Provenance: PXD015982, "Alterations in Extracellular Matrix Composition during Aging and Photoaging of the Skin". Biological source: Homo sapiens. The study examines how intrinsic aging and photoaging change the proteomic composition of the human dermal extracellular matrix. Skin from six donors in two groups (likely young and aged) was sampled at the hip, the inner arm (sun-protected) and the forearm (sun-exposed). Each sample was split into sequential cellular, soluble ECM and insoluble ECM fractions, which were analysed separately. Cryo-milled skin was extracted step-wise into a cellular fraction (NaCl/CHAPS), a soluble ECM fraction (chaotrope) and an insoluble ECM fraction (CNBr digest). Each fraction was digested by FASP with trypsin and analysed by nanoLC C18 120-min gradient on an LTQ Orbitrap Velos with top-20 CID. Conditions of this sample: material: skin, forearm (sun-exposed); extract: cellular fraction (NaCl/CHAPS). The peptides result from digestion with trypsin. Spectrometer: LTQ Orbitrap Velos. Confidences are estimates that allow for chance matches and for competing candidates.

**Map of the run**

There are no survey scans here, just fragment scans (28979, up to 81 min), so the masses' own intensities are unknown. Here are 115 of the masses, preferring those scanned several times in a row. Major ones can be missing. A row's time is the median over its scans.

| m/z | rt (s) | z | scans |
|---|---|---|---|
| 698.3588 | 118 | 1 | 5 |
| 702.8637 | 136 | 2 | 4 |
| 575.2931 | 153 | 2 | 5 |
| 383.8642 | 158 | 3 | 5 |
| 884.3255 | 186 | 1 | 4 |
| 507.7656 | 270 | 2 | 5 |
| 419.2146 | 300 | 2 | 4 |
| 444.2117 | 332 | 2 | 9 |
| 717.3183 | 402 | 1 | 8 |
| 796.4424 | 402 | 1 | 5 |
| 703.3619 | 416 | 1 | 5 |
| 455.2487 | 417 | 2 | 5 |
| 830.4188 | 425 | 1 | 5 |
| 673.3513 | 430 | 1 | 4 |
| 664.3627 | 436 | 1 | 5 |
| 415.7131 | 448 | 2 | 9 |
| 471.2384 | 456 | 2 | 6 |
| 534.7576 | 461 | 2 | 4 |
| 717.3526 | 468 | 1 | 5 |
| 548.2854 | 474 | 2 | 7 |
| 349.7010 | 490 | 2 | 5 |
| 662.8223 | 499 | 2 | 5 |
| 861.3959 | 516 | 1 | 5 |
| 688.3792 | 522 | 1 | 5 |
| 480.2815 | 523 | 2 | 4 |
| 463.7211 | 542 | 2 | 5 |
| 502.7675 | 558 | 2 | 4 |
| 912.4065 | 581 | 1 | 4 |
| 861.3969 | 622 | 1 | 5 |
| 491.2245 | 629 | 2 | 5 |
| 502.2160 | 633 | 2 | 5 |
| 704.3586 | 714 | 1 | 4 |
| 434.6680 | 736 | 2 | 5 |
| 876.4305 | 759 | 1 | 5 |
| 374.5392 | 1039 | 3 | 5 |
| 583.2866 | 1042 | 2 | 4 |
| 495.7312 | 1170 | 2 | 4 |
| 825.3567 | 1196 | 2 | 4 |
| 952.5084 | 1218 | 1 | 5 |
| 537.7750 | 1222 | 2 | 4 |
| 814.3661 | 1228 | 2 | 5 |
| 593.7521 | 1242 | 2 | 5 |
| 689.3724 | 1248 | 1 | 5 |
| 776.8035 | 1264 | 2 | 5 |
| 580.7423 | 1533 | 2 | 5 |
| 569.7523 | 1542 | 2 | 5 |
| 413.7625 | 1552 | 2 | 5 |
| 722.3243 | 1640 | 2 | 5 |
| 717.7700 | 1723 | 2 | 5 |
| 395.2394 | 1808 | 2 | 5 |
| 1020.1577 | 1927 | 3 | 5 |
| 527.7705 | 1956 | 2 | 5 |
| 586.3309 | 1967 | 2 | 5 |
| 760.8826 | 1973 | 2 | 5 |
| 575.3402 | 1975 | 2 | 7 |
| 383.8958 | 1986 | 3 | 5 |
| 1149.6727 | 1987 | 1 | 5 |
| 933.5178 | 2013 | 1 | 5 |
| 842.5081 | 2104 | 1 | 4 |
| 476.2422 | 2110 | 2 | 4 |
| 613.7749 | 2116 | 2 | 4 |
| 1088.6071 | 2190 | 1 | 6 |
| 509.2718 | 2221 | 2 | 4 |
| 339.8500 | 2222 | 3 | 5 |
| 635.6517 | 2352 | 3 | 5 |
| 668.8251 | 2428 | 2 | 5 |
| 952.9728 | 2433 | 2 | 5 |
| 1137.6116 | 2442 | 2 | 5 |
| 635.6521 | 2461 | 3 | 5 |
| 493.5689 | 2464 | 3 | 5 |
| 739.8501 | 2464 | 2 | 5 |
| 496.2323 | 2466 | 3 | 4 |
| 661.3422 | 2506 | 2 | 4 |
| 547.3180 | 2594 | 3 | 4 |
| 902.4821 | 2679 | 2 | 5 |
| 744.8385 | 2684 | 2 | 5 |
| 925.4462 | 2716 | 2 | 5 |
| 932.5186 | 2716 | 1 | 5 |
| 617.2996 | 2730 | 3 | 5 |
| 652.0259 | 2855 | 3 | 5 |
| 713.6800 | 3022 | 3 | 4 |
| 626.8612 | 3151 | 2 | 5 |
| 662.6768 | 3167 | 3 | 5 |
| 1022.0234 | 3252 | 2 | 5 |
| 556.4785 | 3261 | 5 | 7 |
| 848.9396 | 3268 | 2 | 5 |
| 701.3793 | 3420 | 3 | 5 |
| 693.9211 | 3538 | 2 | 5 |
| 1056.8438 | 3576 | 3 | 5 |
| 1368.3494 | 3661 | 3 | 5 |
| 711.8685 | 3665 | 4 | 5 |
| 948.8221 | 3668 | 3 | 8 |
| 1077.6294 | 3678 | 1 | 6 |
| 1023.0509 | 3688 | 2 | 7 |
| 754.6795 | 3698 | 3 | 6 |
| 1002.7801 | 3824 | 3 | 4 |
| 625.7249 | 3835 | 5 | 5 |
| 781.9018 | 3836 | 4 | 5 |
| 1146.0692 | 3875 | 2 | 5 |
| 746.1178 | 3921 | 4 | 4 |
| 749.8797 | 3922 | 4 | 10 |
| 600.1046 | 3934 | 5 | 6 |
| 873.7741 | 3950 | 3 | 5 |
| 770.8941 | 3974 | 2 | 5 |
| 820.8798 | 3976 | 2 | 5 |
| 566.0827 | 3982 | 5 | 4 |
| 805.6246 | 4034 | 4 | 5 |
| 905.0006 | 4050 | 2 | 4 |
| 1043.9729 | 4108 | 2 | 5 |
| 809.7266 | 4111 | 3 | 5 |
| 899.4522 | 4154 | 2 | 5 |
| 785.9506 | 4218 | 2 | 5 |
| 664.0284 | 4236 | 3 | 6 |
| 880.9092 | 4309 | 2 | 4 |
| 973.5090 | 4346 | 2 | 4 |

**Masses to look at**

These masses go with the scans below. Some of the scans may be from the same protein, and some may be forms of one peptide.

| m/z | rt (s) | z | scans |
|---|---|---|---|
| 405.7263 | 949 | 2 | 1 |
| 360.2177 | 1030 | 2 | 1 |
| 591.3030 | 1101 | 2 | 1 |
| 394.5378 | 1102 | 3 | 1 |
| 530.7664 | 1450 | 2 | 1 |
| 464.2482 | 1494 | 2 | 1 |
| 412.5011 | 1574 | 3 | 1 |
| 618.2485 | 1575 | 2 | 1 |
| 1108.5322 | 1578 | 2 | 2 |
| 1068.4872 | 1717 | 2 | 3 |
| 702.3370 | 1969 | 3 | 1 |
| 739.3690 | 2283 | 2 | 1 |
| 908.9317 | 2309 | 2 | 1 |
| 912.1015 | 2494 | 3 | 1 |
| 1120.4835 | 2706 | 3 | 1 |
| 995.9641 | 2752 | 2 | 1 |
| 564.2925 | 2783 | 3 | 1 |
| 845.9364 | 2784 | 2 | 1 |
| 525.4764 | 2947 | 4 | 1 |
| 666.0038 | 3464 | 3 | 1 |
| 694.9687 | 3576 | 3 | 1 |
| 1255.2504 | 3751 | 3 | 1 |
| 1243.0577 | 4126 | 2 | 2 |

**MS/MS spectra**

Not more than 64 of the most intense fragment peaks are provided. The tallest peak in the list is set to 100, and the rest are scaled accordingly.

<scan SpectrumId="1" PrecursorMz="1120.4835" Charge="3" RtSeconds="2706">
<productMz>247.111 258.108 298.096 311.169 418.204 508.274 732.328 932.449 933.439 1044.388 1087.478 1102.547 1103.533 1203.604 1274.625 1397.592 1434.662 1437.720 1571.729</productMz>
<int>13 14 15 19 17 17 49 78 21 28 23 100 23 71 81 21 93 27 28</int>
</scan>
Fragment annotation: 247.111 b2, 258.108 QE internal, 298.096 C[Carbamidomethyl]H internal, 311.169 b3-CH4SO, 418.204 y3, 732.328 y6, 932.449 y8, 1102.547 y10, 1203.604 y11, 1274.625 y12, 1434.662 y13, 1571.729 y14
Peptide: M[Oxidation]VQEQC[Carbamidomethyl]C[Carbamidomethyl]HSQLEELHC[Carbamidomethyl]ATGISLANEQDR (0.90)

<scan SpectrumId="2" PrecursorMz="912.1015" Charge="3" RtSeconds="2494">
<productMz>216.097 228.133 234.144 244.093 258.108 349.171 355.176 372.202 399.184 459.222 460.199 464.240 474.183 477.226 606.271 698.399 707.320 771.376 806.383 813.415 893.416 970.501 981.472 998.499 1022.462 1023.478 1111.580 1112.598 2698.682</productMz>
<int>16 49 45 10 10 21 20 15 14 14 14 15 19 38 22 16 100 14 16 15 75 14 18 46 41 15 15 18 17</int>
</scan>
Fragment annotation: 216.097 QS internal, 228.133 b2, 234.144 y2, 244.093 QD internal, 258.108 QE internal, 349.171 y3, 372.202 WK[Carbamidomethyl] internal, 459.222 y4-H2O, 460.199 y4-NH3, 464.240 b7++, 474.183 TEQD internal, 477.226 y4, 606.271 y5, 698.399 b5, 707.320 y6, 806.383 y7, 813.415 b6, 893.416 y8, 970.501 a8, 981.472 b8-NH3, 998.499 b8, 1022.462 y9, 1111.580 b9
Peptide: VQWK[Carbamidomethyl]VDNALQSGNSQESVTEQDSK (0.70)

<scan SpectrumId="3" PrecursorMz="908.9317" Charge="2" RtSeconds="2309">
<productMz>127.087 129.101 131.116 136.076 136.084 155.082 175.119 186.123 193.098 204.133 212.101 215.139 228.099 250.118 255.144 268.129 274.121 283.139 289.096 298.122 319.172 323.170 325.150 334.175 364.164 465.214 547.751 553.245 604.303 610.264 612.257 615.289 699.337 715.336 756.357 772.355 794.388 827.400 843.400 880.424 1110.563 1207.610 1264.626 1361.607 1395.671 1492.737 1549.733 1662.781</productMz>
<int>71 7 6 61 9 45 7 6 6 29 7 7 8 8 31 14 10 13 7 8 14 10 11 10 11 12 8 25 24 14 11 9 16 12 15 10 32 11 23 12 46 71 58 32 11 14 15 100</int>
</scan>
Fragment annotation: 127.087 a2, 155.082 b2, 175.119 y1, 250.118 b3-H2O, 268.129 b3, 319.172 y3, 323.170 AGPP internal, 325.150 b4, 553.245 b6, 604.303 y13++, 610.264 b7, 699.337 y7, 756.357 y8, 827.400 y9, 880.424 y19++, 1110.563 y12, 1207.610 y13, 1264.626 y14, 1395.671 y15, 1492.737 y16, 1549.733 y17, 1662.781 y18
Peptide: GPP[Oxidation]GPMGPP[Oxidation]GLAGPPGESGR (0.50); or GPP[Oxidation]GPMGPPGLAGPP[Oxidation]GESGR (0.25)

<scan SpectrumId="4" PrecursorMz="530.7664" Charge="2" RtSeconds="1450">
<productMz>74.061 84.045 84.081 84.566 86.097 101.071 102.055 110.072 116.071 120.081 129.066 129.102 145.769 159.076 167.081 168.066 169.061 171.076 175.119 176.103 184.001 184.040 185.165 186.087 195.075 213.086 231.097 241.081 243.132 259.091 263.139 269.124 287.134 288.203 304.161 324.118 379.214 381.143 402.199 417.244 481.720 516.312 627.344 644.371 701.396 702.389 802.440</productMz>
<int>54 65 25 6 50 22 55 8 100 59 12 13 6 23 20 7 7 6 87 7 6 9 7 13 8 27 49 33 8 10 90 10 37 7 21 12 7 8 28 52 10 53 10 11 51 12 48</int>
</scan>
Fragment annotation: 74.061 T immonium, 84.045 E-H2O immonium, 86.097 L/I immonium, 101.071 Q immonium, 102.055 a1, 159.076 TG internal, 175.119 y1, 186.087 GQ internal, 231.097 a2, 241.081 b2-H2O, 243.132 LE internal, 259.091 b2, 287.134 y2-NH3, 304.161 y2, 417.244 y3, 516.312 y4, 627.344 y5-NH3, 644.371 y5, 701.396 y6, 802.440 y7
Peptide: EETGQVLER (0.99)

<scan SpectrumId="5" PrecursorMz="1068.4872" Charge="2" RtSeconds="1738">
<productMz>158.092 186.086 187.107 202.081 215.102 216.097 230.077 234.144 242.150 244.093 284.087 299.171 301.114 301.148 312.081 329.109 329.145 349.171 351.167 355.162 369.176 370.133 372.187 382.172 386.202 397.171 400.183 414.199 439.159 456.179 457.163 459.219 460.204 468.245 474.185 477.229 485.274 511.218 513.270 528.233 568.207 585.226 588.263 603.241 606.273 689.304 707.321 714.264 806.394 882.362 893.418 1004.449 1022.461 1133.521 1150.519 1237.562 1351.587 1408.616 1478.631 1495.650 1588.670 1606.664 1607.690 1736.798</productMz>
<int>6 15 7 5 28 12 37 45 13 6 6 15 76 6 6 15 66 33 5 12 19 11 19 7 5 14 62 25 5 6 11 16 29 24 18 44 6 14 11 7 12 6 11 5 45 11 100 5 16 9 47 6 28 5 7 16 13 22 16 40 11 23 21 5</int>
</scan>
Fragment annotation: 158.092 NA-CO internal, 186.086 NA internal, 187.107 a2, 202.081 NS internal, 215.102 b2, 216.097 QS internal, 230.077 DN internal, 234.144 y2, 242.150 LQ internal, 244.093 QD internal, 299.171 NAL internal, 301.114 DNA internal, 301.148 a3, 329.145 b3, 349.171 y3, 372.187 a4, 382.172 b4-H2O, 386.202 LQSG internal, 400.183 b4, 414.199 DNAL internal, 459.219 y4-H2O, 460.204 y4-NH3, 474.185 TEQD internal, 477.229 y4, 485.274 a5, 513.270 b5, 588.263 y5-H2O, 606.273 y5, 689.304 y6-H2O, 707.321 y6, 806.394 y7, 893.418 y8, 1004.449 y9-H2O, 1022.461 y9, 1150.519 y10, 1237.562 y11, 1351.587 y12, 1408.616 y13, 1478.631 y14-NH3, 1495.650 y14, 1606.664 y15-NH3, 1736.798 y16
Peptide: VDNALQSGNSQESVTEQDSK (0.99)

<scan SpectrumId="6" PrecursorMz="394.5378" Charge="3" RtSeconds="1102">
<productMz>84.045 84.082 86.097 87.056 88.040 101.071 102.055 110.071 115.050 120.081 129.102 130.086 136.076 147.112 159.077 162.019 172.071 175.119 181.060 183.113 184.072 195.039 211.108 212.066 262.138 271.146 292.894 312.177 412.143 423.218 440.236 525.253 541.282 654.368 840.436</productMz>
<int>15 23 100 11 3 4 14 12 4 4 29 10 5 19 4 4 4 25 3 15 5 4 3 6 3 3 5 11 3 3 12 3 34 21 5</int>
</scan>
Fragment annotation: 84.045 E-H2O immonium, 86.097 L/I immonium, 87.056 N immonium, 101.071 Q immonium, 102.055 E immonium, 110.071 H immonium, 172.071 NG internal, 175.119 y1, 211.108 b2-NH3, 262.138 y4-H2O++, 271.146 y4++, 312.177 y2, 423.218 y3-NH3, 440.236 y3, 541.282 y4, 654.368 y5, 840.436 y7
Peptide: LNNGEITQHR (0.99)

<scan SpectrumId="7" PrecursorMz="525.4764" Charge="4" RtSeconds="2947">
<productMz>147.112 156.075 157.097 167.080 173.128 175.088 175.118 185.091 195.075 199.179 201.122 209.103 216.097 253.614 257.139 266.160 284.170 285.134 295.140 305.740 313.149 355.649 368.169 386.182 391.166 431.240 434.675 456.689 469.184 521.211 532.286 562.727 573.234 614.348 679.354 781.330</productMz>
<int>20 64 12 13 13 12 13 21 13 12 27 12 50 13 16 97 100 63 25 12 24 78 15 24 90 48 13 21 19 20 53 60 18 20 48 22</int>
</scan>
Fragment annotation: 147.112 y1, 157.097 a2, 167.080 b2-H2O, 185.091 b2, 209.103 HA internal, 216.097 SQ internal, 257.139 FH-CO internal, 266.160 y2-H2O, 284.170 y2, 285.134 FH internal, 295.140 b3-H2O, 313.149 b3, 355.649 b6++, 368.169 TFH-H2O internal, 386.182 TFH internal, 391.166 b7++, 431.240 y3, 456.689 b8++, 469.184 MEHA internal, 521.211 b9++, 532.286 y4, 562.727 b10-H2O++, 573.234 b5, 679.354 y5, 781.330 b7
Peptide: PSQMEHAMETM[Oxidation]MFTFHK (0.55); or PSQMEHAMETMM[Oxidation]FTFHK (0.40)

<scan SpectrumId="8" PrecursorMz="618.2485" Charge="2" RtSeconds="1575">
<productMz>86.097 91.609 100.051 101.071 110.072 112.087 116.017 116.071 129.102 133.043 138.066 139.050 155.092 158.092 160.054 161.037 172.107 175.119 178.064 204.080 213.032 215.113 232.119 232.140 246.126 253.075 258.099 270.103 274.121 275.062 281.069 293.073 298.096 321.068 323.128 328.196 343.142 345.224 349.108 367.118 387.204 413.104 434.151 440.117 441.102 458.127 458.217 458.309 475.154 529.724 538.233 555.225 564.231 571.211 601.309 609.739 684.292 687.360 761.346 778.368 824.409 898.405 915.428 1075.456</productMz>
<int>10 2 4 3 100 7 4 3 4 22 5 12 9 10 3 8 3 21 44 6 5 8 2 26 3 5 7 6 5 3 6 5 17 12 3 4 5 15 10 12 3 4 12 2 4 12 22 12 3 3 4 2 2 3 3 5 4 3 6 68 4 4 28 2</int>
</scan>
Fragment annotation: 86.097 L/I immonium, 110.072 H immonium, 112.087 R-NH3 immonium, 133.043 a1, 158.092 y1-NH3, 175.119 y1, 215.113 y2-NH3, 232.140 y2, 246.126 C[Carbamidomethyl]L-CO internal, 270.103 C[Carbamidomethyl]H-CO internal, 274.121 C[Carbamidomethyl]L internal, 293.073 a2, 298.096 C[Carbamidomethyl]H internal, 321.068 b2, 328.196 y3-NH3, 345.224 y3, 387.204 C[Carbamidomethyl]LL internal, 434.151 C[Carbamidomethyl]C[Carbamidomethyl]L internal, 440.117 b3-H2O, 458.127 b3, 458.217 y7++, 458.309 y4, 529.724 y8-NH3++, 538.233 y8++, 571.211 HC[Carbamidomethyl]C[Carbamidomethyl]L internal, 601.309 y5-NH3, 609.739 parent-NH3++, 761.346 y6-NH3, 778.368 y6, 898.405 y7-NH3, 915.428 y7, 1075.456 y8
Peptide: C[Carbamidomethyl]C[Carbamidomethyl]HC[Carbamidomethyl]C[Carbamidomethyl]LLGR (0.99)

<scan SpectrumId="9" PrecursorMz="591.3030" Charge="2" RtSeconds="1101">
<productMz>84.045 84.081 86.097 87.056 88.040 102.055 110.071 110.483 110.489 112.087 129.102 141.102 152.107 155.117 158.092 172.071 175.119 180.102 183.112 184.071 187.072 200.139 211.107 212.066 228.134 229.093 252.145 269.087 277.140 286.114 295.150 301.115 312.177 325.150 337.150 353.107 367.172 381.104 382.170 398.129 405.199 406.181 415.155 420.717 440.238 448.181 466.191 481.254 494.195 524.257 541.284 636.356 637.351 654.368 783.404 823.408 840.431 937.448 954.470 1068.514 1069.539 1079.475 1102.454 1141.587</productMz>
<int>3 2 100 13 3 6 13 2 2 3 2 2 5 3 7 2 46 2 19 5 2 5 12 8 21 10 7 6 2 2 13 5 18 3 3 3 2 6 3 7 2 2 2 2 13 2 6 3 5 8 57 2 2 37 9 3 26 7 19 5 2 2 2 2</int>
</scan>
Same neutral mass as scan 6, at another charge and at about the same time. The peaks in common include scan 6's y1, y2, y3, y4, y5 and y7.
Fragment annotation: 84.045 E-H2O immonium, 86.097 L/I immonium, 87.056 N immonium, 102.055 E immonium, 110.071 H immonium, 112.087 R-NH3 immonium, 158.092 y1-NH3, 172.071 NG internal, 175.119 y1, 187.072 GE internal, 200.139 a2, 211.107 b2-NH3, 228.134 b2, 229.093 NN internal, 286.114 NNG internal, 295.150 y2-NH3, 301.115 NGE internal, 312.177 y2, 325.150 b3-NH3, 367.172 TQH internal, 382.170 b4-NH3, 415.155 NNGE internal, 420.717 y7++, 440.238 y3, 524.257 y4-NH3, 541.284 y4, 636.356 y5-H2O, 654.368 y5, 783.404 y6, 823.408 y7-NH3, 840.431 y7, 937.448 y8-NH3, 954.470 y8, 1068.514 y9
Peptide: LNNGEITQHR (0.99)

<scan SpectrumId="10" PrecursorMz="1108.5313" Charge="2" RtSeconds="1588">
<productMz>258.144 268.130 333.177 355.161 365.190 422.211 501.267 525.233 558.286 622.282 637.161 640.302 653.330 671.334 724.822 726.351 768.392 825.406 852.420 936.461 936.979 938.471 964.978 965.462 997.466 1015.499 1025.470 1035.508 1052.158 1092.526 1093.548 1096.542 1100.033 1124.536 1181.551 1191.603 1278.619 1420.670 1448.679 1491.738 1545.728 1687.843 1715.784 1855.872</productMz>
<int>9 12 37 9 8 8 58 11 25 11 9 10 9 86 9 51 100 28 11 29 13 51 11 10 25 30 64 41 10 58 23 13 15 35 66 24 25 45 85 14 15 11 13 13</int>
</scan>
Fragment annotation: 258.144 y2-H2O, 268.130 GPP[Oxidation] internal, 333.177 y3, 355.161 PAGE internal, 501.267 y5, 525.233 P[Oxidation]GPAGE internal, 558.286 y6, 653.330 y7-H2O, 671.334 y7, 726.351 b8, 768.392 y8, 825.406 y9, 852.420 y18++, 936.461 y20++, 938.471 y10, 964.978 y21++, 997.466 a11, 1015.499 y22++, 1025.470 b11, 1035.508 y11, 1092.526 y12, 1096.542 a12, 1100.033 parent-NH3++, 1124.536 b12, 1181.551 b13, 1191.603 y13, 1278.619 b14, 1448.679 b16, 1545.728 b17, 1715.784 b19
Peptide: GETGPAGRP[Oxidation]GEVGPP[Oxidation]GPP[Oxidation]GPAGEK (0.75)

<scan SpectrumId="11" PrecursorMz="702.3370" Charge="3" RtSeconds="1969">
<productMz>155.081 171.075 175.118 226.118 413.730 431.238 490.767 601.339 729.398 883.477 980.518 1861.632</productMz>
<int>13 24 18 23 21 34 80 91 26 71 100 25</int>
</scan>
Fragment annotation: 155.081 GP internal, 171.075 P[Oxidation]G internal, 175.118 y1, 226.118 PQ internal, 413.730 y8++, 431.238 y4, 490.767 y10++, 601.339 y6, 729.398 y7, 883.477 y9, 980.518 y10
Peptide: GSP[Oxidation]GADGPAGAP[Oxidation]GTPGPQGIAGQR (0.35)

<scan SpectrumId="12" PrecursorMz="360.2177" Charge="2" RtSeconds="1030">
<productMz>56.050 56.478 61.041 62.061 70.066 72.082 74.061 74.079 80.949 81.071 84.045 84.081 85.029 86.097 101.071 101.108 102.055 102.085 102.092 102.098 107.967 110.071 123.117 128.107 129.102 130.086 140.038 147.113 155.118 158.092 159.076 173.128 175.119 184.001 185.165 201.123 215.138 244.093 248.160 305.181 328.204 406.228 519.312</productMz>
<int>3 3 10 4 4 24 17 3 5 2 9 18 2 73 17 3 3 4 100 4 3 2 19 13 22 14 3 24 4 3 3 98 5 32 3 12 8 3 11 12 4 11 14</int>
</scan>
Fragment annotation: 72.082 V immonium, 74.061 a1, 84.081 K-NH3 immonium, 86.097 L/I immonium, 101.108 K immonium, 129.102 y1-H2O, 130.086 y1-NH3, 147.113 y1, 159.076 TG internal, 173.128 a2, 201.123 b2, 215.138 LT internal, 248.160 y2, 305.181 y3, 406.228 y4, 519.312 y5
Peptide: TVLTGTK (0.98)

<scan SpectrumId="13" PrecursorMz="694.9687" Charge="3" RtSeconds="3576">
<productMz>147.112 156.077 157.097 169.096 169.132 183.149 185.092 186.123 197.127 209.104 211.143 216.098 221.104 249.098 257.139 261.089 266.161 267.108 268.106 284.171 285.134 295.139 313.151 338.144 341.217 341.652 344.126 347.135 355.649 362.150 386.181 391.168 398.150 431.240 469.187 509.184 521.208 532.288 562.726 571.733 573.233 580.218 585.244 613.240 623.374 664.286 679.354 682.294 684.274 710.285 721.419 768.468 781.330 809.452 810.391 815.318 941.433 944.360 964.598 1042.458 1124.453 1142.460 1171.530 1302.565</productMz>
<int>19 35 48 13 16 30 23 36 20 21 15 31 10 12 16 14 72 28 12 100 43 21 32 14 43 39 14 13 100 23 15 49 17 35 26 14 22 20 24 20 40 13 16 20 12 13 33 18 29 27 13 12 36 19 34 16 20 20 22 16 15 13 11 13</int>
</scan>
Fragment annotation: 147.112 y1, 157.097 a2, 185.092 b2, 209.104 HA internal, 216.098 SQ internal, 249.098 EH-H2O internal, 257.139 FH-CO internal, 261.089 ME internal, 266.161 y2-H2O, 267.108 EH internal, 284.171 y2, 285.134 FH internal, 295.139 b3-H2O, 313.151 b3, 338.144 EHA internal, 347.135 b6-NH3++, 355.649 b6++, 386.181 TFH internal, 391.168 b7++, 398.150 MEH internal, 431.240 y3, 469.187 MEHA internal, 521.208 b9++, 532.288 y4, 562.726 b10-H2O++, 571.733 b10++, 573.233 b5, 679.354 y5, 682.294 a6, 710.285 b6, 781.330 b7, 810.391 y6, 941.433 y7, 1124.453 b10-H2O, 1142.460 b10, 1171.530 y9, 1302.565 y10
Peptide: PSQMEHAMETMMFTFHK (0.99)

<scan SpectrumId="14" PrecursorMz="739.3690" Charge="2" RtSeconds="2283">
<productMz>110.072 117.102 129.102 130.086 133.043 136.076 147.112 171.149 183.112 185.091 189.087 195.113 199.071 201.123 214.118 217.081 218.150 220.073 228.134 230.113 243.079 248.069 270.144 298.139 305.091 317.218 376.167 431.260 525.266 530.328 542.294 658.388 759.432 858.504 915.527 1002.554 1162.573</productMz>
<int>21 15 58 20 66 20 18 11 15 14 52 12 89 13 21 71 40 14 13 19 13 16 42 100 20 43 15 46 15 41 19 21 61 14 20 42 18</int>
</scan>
Fragment annotation: 129.102 y1-H2O, 130.086 y1-NH3, 133.043 C(cam) immonium, 147.112 y1, 189.087 a2, 199.071 b2-H2O, 201.123 y2-NH3, 214.118 VN internal, 217.081 b2, 218.150 y2, 220.073 C[Carbamidomethyl]S-CO internal, 228.134 GAV internal, 230.113 TGA internal, 248.069 C[Carbamidomethyl]S internal, 298.139 b3-H2O, 305.091 C[Carbamidomethyl]SG internal, 317.218 y3, 431.260 y4, 530.328 y5, 658.388 y7, 759.432 y8, 858.504 y9, 915.527 y10, 1002.554 y11, 1162.573 y12
Peptide: DTVC[Carbamidomethyl]SGVTGAVNVAK (0.99)

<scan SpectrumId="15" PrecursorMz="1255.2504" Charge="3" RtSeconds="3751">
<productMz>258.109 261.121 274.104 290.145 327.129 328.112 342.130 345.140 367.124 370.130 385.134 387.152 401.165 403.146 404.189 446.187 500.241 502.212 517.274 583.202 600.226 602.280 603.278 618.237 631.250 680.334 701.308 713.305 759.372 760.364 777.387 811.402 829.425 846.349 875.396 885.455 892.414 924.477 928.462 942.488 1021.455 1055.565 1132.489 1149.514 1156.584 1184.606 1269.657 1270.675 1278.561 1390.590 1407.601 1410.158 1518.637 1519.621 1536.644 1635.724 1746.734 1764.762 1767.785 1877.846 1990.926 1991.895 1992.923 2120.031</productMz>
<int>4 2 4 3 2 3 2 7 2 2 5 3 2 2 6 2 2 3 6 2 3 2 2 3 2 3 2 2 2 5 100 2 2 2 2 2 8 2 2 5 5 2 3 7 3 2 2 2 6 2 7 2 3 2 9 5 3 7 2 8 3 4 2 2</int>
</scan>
Fragment annotation: 258.109 QE internal, 261.121 PY internal, 274.104 TGD internal, 290.145 y2, 327.129 b3-H2O, 328.112 b3-NH3, 342.130 EDP internal, 345.140 b3, 387.152 EEQ internal, 401.165 GDLD internal, 403.146 ETGD internal, 404.189 y3, 446.187 b4, 500.241 y4-NH3, 517.274 y4, 600.226 b6-H2O, 603.278 PYLND internal, 618.237 b6, 680.334 y5, 713.305 b7-H2O, 759.372 y6-H2O, 760.364 y6-NH3, 777.387 y6, 846.349 b8, 875.396 y7-NH3, 892.414 y7, 1021.455 y8, 1132.489 y9-NH3, 1149.514 y9, 1278.561 y10, 1390.590 y11-NH3, 1407.601 y11, 1410.158 y24++, 1518.637 y12-H2O, 1519.621 y12-NH3, 1536.644 y12, 1635.724 y13, 1746.734 y14-H2O, 1764.762 y14, 1877.846 y15, 1990.926 y16
Peptide: SQETGDLDVGGLQETDKIIEVEEEQEDPYLNDR (0.99)

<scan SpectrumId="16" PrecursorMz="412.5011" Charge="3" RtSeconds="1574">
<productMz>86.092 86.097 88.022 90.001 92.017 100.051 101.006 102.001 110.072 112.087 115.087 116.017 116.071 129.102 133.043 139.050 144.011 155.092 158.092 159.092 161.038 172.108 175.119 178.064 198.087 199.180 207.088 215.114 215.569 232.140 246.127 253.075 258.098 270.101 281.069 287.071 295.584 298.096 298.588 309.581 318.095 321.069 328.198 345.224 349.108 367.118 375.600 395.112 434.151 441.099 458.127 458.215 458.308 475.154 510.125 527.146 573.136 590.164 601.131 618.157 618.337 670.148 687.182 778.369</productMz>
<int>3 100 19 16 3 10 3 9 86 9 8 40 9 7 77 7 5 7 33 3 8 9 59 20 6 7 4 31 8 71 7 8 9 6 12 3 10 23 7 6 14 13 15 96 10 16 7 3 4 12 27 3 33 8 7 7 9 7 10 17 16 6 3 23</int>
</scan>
Same neutral mass as scan 8, in a different charge state and at about the same time. Recurring here: scan 8's b2, b3, y1, y2, y3, y4, y6 and y7++.
Fragment annotation: 86.097 L/I immonium, 110.072 H immonium, 112.087 R-NH3 immonium, 133.043 a1, 158.092 y1-NH3, 175.119 y1, 215.114 y2-NH3, 232.140 y2, 270.101 C[Carbamidomethyl]H-CO internal, 298.096 C[Carbamidomethyl]H internal, 309.581 b4++, 321.069 b2, 328.198 y3-NH3, 345.224 y3, 434.151 C[Carbamidomethyl]C[Carbamidomethyl]L internal, 458.127 b3, 458.215 y7++, 458.308 y4, 590.164 a4, 618.157 b4, 618.337 y5, 778.369 y6
Peptide: C[Carbamidomethyl]C[Carbamidomethyl]HC[Carbamidomethyl]C[Carbamidomethyl]LLGR (0.99)

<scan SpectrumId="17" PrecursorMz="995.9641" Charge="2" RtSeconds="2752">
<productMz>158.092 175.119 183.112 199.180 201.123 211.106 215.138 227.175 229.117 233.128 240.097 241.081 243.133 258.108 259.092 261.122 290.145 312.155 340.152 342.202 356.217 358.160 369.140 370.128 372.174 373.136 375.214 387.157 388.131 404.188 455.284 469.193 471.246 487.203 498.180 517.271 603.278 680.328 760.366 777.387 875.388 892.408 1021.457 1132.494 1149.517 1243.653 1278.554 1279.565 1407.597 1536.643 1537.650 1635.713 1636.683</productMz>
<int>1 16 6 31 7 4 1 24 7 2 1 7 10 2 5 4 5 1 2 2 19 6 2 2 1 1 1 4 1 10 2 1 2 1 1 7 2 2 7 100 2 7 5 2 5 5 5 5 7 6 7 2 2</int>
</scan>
Relative to scan 15, this peptide measures about 1772.82 Da lighter. Recurring here: scan 15's y6, y7, y8, y9, y10, y11, y12 and y13.
Fragment annotation: 158.092 y1-NH3, 175.119 y1, 199.180 a2, 201.123 EV-CO internal, 211.106 EV-H2O internal, 215.138 IE-CO internal, 227.175 b2, 229.117 EV internal, 233.128 PY-CO internal, 240.097 EQ-H2O internal, 241.081 EE-H2O internal, 243.133 IE internal, 258.108 EQ internal, 259.092 EE internal, 261.122 PY internal, 290.145 y2, 340.152 EVE-H2O internal, 342.202 IEV internal, 356.217 b3, 358.160 EVE internal, 373.136 QED internal, 387.157 y3-NH3, 388.131 EEE internal, 404.188 y3, 455.284 b4, 471.246 IEVE internal, 487.203 EVEE internal, 517.271 y4, 603.278 PYLND internal, 680.328 y5, 760.366 y6-NH3, 777.387 y6, 875.388 y7-NH3, 892.408 y7, 1021.457 y8, 1132.494 y9-NH3, 1149.517 y9, 1278.554 y10, 1279.565 y10 isotope, 1407.597 y11, 1536.643 y12, 1537.650 y12 isotope, 1635.713 y13
Peptide: IIEVEEEQEDPYLNDR (0.99)

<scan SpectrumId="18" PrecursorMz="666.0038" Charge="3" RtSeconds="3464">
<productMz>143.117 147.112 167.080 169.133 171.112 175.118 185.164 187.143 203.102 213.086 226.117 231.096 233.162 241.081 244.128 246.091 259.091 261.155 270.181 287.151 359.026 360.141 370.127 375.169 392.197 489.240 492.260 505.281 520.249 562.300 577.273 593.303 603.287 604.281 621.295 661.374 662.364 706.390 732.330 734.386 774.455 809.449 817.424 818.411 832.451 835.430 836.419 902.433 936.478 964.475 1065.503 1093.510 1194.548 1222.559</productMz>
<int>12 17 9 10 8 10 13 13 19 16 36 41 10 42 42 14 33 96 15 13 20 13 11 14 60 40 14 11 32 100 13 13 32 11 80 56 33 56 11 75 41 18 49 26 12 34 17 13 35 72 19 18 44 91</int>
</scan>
Fragment annotation: 143.117 GL-CO internal, 147.112 y1, 171.112 GL internal, 203.102 ET-CO internal, 213.086 ET-H2O internal, 231.096 ET internal, 241.081 EE-H2O internal, 244.128 y2-NH3, 246.091 MN internal, 259.091 EE internal, 261.155 y2, 270.181 LVG internal, 287.151 b2-NH3, 360.141 TEE internal, 375.169 y3-NH3, 392.197 y3, 492.260 a4, 505.281 y4, 520.249 b4, 562.300 y5, 593.303 a5, 603.287 b5-H2O, 604.281 b5-NH3, 621.295 b5, 661.374 y6, 706.390 a6, 734.386 b6, 774.455 y7, 817.424 b7-H2O, 818.411 b7-NH3, 835.430 b7, 936.478 a8, 964.475 b8, 1093.510 b9, 1222.559 b10
Peptide: FRSETITEEELVGLMNK (0.99)

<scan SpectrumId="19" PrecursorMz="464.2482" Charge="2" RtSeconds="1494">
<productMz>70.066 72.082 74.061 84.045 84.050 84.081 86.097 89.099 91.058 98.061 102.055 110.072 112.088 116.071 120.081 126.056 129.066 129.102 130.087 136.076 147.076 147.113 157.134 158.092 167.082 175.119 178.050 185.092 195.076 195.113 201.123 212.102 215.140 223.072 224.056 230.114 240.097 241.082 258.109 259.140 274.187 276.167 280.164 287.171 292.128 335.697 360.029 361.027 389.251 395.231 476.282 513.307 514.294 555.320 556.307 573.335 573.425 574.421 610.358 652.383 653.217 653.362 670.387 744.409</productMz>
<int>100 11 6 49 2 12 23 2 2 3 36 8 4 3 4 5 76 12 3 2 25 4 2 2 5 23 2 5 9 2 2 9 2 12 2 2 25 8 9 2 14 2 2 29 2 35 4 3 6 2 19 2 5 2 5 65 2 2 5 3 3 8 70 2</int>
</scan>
Fragment annotation: 70.066 P immonium, 74.061 T immonium, 84.045 E-H2O immonium, 86.097 L/I immonium, 102.055 a1, 112.088 R-NH3 immonium, 158.092 y1-NH3, 167.082 PS-H2O internal, 175.119 y1, 185.092 PS internal, 195.113 PP internal, 201.123 SL internal, 215.140 LT internal, 230.114 a2, 240.097 b2-H2O, 241.082 b2-NH3, 258.109 b2, 259.140 y2-NH3, 276.167 y2, 287.171 y5++, 335.697 y6++, 389.251 y3, 395.231 PPSL internal, 476.282 y4, 555.320 y5-H2O, 556.307 y5-NH3, 573.335 y5, 652.383 y6-H2O, 653.362 y6-NH3, 670.387 y6
Peptide: EQPPSLTR (0.99)

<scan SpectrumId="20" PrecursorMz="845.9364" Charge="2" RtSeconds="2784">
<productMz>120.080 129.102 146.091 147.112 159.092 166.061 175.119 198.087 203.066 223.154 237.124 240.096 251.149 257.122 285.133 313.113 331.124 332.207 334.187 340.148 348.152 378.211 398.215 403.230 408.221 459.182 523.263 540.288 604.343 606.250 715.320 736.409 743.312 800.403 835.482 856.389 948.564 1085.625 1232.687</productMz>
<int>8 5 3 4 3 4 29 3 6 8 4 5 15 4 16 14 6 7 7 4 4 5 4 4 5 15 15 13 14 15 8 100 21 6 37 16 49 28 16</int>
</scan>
Fragment annotation: 120.080 F immonium, 175.119 y1, 203.066 b2, 223.154 HL-CO internal, 251.149 HL internal, 257.122 QQ internal, 285.133 FH internal, 313.113 b3-H2O, 331.124 b3, 334.187 PVH internal, 398.215 FHL internal, 403.230 y3, 459.182 b4, 523.263 y4-NH3, 540.288 y4, 606.250 b5, 736.409 y6, 743.312 b6, 835.482 y7, 856.389 b7, 948.564 y8, 1085.625 y9, 1232.687 y10
Peptide: DSQQFHLVPVHLDR (0.99)

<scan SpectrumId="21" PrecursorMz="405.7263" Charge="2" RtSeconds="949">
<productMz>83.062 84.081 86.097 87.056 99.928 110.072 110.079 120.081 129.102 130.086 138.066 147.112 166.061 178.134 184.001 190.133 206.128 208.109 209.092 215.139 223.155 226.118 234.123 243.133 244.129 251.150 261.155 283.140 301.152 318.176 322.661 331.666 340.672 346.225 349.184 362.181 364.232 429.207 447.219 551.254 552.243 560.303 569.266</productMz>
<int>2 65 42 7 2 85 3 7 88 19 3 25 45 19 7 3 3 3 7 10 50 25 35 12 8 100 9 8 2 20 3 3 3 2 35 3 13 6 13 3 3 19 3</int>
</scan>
Fragment annotation: 84.081 K-NH3 immonium, 86.097 L/I immonium, 87.056 N immonium, 110.072 H immonium, 129.102 y1-H2O, 130.086 y1-NH3, 147.112 y1, 215.139 LE-CO internal, 223.155 a2, 243.133 LE internal, 244.129 y2-NH3, 251.150 b2, 261.155 y2, 301.152 y3-NH3, 318.176 y3, 340.672 y6-NH3++, 346.225 b3-H2O, 349.184 y6++, 364.232 b3, 429.207 y4-H2O, 447.219 y4, 560.303 y5
Peptide: LHLEGNK (0.99)

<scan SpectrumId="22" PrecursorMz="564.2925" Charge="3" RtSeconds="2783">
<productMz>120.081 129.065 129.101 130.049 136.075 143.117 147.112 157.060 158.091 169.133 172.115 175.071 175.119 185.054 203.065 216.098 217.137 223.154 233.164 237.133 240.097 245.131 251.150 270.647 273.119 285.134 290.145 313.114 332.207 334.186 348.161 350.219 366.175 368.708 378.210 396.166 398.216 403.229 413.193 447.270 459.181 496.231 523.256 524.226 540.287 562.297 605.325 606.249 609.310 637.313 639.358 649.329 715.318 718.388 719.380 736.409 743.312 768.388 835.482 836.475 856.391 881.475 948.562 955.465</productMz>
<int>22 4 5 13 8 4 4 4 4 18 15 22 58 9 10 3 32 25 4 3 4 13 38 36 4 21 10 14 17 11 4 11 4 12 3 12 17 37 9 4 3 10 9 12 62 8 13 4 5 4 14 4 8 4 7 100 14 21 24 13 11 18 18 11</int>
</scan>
Same neutral mass as scan 20, at another charge and at about the same time. Recurring here: scan 20's b6, b7, y1, y3, y4, y6, y7 and y8.
Fragment annotation: 120.081 F immonium, 158.091 y1-NH3, 175.071 a2, 175.119 y1, 185.054 b2-H2O, 203.065 b2, 216.098 SQ internal, 223.154 HL-CO internal, 237.133 VH internal, 251.150 HL internal, 270.647 y4++, 273.119 y2-NH3, 285.134 FH internal, 290.145 y2, 313.114 b3-H2O, 334.186 PVH internal, 350.219 HLV internal, 366.175 HLD internal, 368.708 y6++, 398.216 FHL internal, 403.229 y3, 413.193 QFH internal, 447.270 HLVP internal, 459.181 b4, 523.256 y4-NH3, 540.287 y4, 562.297 PVHLD internal, 606.249 b5, 639.358 y5, 715.318 a6, 718.388 y6-H2O, 719.380 y6-NH3, 736.409 y6, 743.312 b6, 835.482 y7, 856.391 b7, 948.562 y8, 955.465 b8
Peptide: DSQQFHLVPVHLDR (0.99)

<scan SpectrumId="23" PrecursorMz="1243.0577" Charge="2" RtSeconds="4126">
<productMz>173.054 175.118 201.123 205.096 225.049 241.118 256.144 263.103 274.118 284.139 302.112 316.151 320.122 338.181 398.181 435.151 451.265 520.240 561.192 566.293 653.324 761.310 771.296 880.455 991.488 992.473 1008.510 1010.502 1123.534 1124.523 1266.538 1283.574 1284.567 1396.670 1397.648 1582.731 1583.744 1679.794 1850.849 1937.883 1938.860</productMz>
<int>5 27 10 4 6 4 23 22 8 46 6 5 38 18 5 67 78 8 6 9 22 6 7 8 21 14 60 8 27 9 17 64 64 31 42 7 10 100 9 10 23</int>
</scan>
Fragment annotation: 173.054 b2, 175.118 y1, 201.123 IS internal, 205.096 GF internal, 256.144 PW-CO internal, 263.103 FD internal, 284.139 PW internal, 302.112 b3-H2O, 316.151 DIS internal, 320.122 b3, 338.181 y2, 398.181 NPW internal, 435.151 b4, 451.265 y3, 566.293 y4, 653.324 y5, 880.455 y7, 991.488 y8-NH3, 1008.510 y8, 1123.534 y9, 1266.538 y10-NH3, 1283.574 y10, 1284.567 y10 isotope, 1582.731 y12, 1583.744 y12 isotope, 1679.794 y13, 1850.849 y15, 1937.883 y16
Peptide: DGFDISGNPWIC[Carbamidomethyl]DQNLSDLYR (0.99)

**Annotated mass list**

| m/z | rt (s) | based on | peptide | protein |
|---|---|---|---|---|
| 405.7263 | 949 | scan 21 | LHLEGNK | LRG1 |
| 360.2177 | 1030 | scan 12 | TVLTGTK | PLIN4 |
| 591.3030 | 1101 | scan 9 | LNNGEITQHR | C4BPA |
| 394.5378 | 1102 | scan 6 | LNNGEITQHR | C4BPA |
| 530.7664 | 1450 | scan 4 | EETGQVLER | MCAM |
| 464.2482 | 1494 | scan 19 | EQPPSLTR | F12 |
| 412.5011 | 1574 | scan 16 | C[Carbamidomethyl]C[Carbamidomethyl]HC[Carbamidomethyl]C[Carbamidomethyl]LLGR | FBLN1 |
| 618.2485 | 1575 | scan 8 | C[Carbamidomethyl]C[Carbamidomethyl]HC[Carbamidomethyl]C[Carbamidomethyl]LLGR | FBLN1 |
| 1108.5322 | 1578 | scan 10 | GETGPAGRP[Oxidation]GEVGPP[Oxidation]GPP[Oxidation]GPAGEK (uncertain) | COL1A1, if the peptide is right |
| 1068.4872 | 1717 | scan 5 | VDNALQSGNSQESVTEQDSK | Immunoglobulin kappa light chain (P0DOX7) (or a close relative) |
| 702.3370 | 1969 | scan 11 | GSP[Oxidation]GADGPAGAP[Oxidation]GTPGPQGIAGQR (only a guess) | COL1A1, if the peptide is right |
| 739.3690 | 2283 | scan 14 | DTVC[Carbamidomethyl]SGVTGAVNVAK | PLIN4 |
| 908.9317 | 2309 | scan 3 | GPP[Oxidation]GPMGPP[Oxidation]GLAGPPGESGR (only a guess) | COL1A1, if the peptide is right |
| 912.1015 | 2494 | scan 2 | VQWK[Carbamidomethyl]VDNALQSGNSQESVTEQDSK (uncertain) | Immunoglobulin kappa light chain (P0DOX7) (or a close relative), if the peptide is right |
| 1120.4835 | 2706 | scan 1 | M[Oxidation]VQEQC[Carbamidomethyl]C[Carbamidomethyl]HSQLEELHC[Carbamidomethyl]ATGISLANEQDR | FBLN1 |
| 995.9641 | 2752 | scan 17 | IIEVEEEQEDPYLNDR | FBLN1 |
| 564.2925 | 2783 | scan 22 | DSQQFHLVPVHLDR | RNASE7 |
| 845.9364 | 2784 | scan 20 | DSQQFHLVPVHLDR | RNASE7 |
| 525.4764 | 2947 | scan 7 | PSQMEHAMETM[Oxidation]MFTFHK (site uncertain) | S100A10 |
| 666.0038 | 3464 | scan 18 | FRSETITEEELVGLMNK | CBR1 |
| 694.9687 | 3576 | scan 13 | PSQMEHAMETMMFTFHK | S100A10 |
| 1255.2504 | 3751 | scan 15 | SQETGDLDVGGLQETDKIIEVEEEQEDPYLNDR | FBLN1 |
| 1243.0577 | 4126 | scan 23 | DGFDISGNPWIC[Carbamidomethyl]DQNLSDLYR | LRG1 |

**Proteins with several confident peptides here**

- Scans 1, 8, 15, 16 and 17: 4 peptides of Fibulin-1 (FBLN1, P23142). These scans cover residues 63-90, 109-117 and 147-179 of its 703 residues.
- Scans 12 and 14: 2 peptides of Perilipin-4 (PLIN4, Q96Q06). These scans cover residues 196-202 and 929-943 of its 1371 residues.
- Scans 21 and 23: 2 peptides of Leucine-rich alpha-2-glycoprotein (LRG1, P02750). These scans cover residues 217-223 and 292-312 of its 347 residues.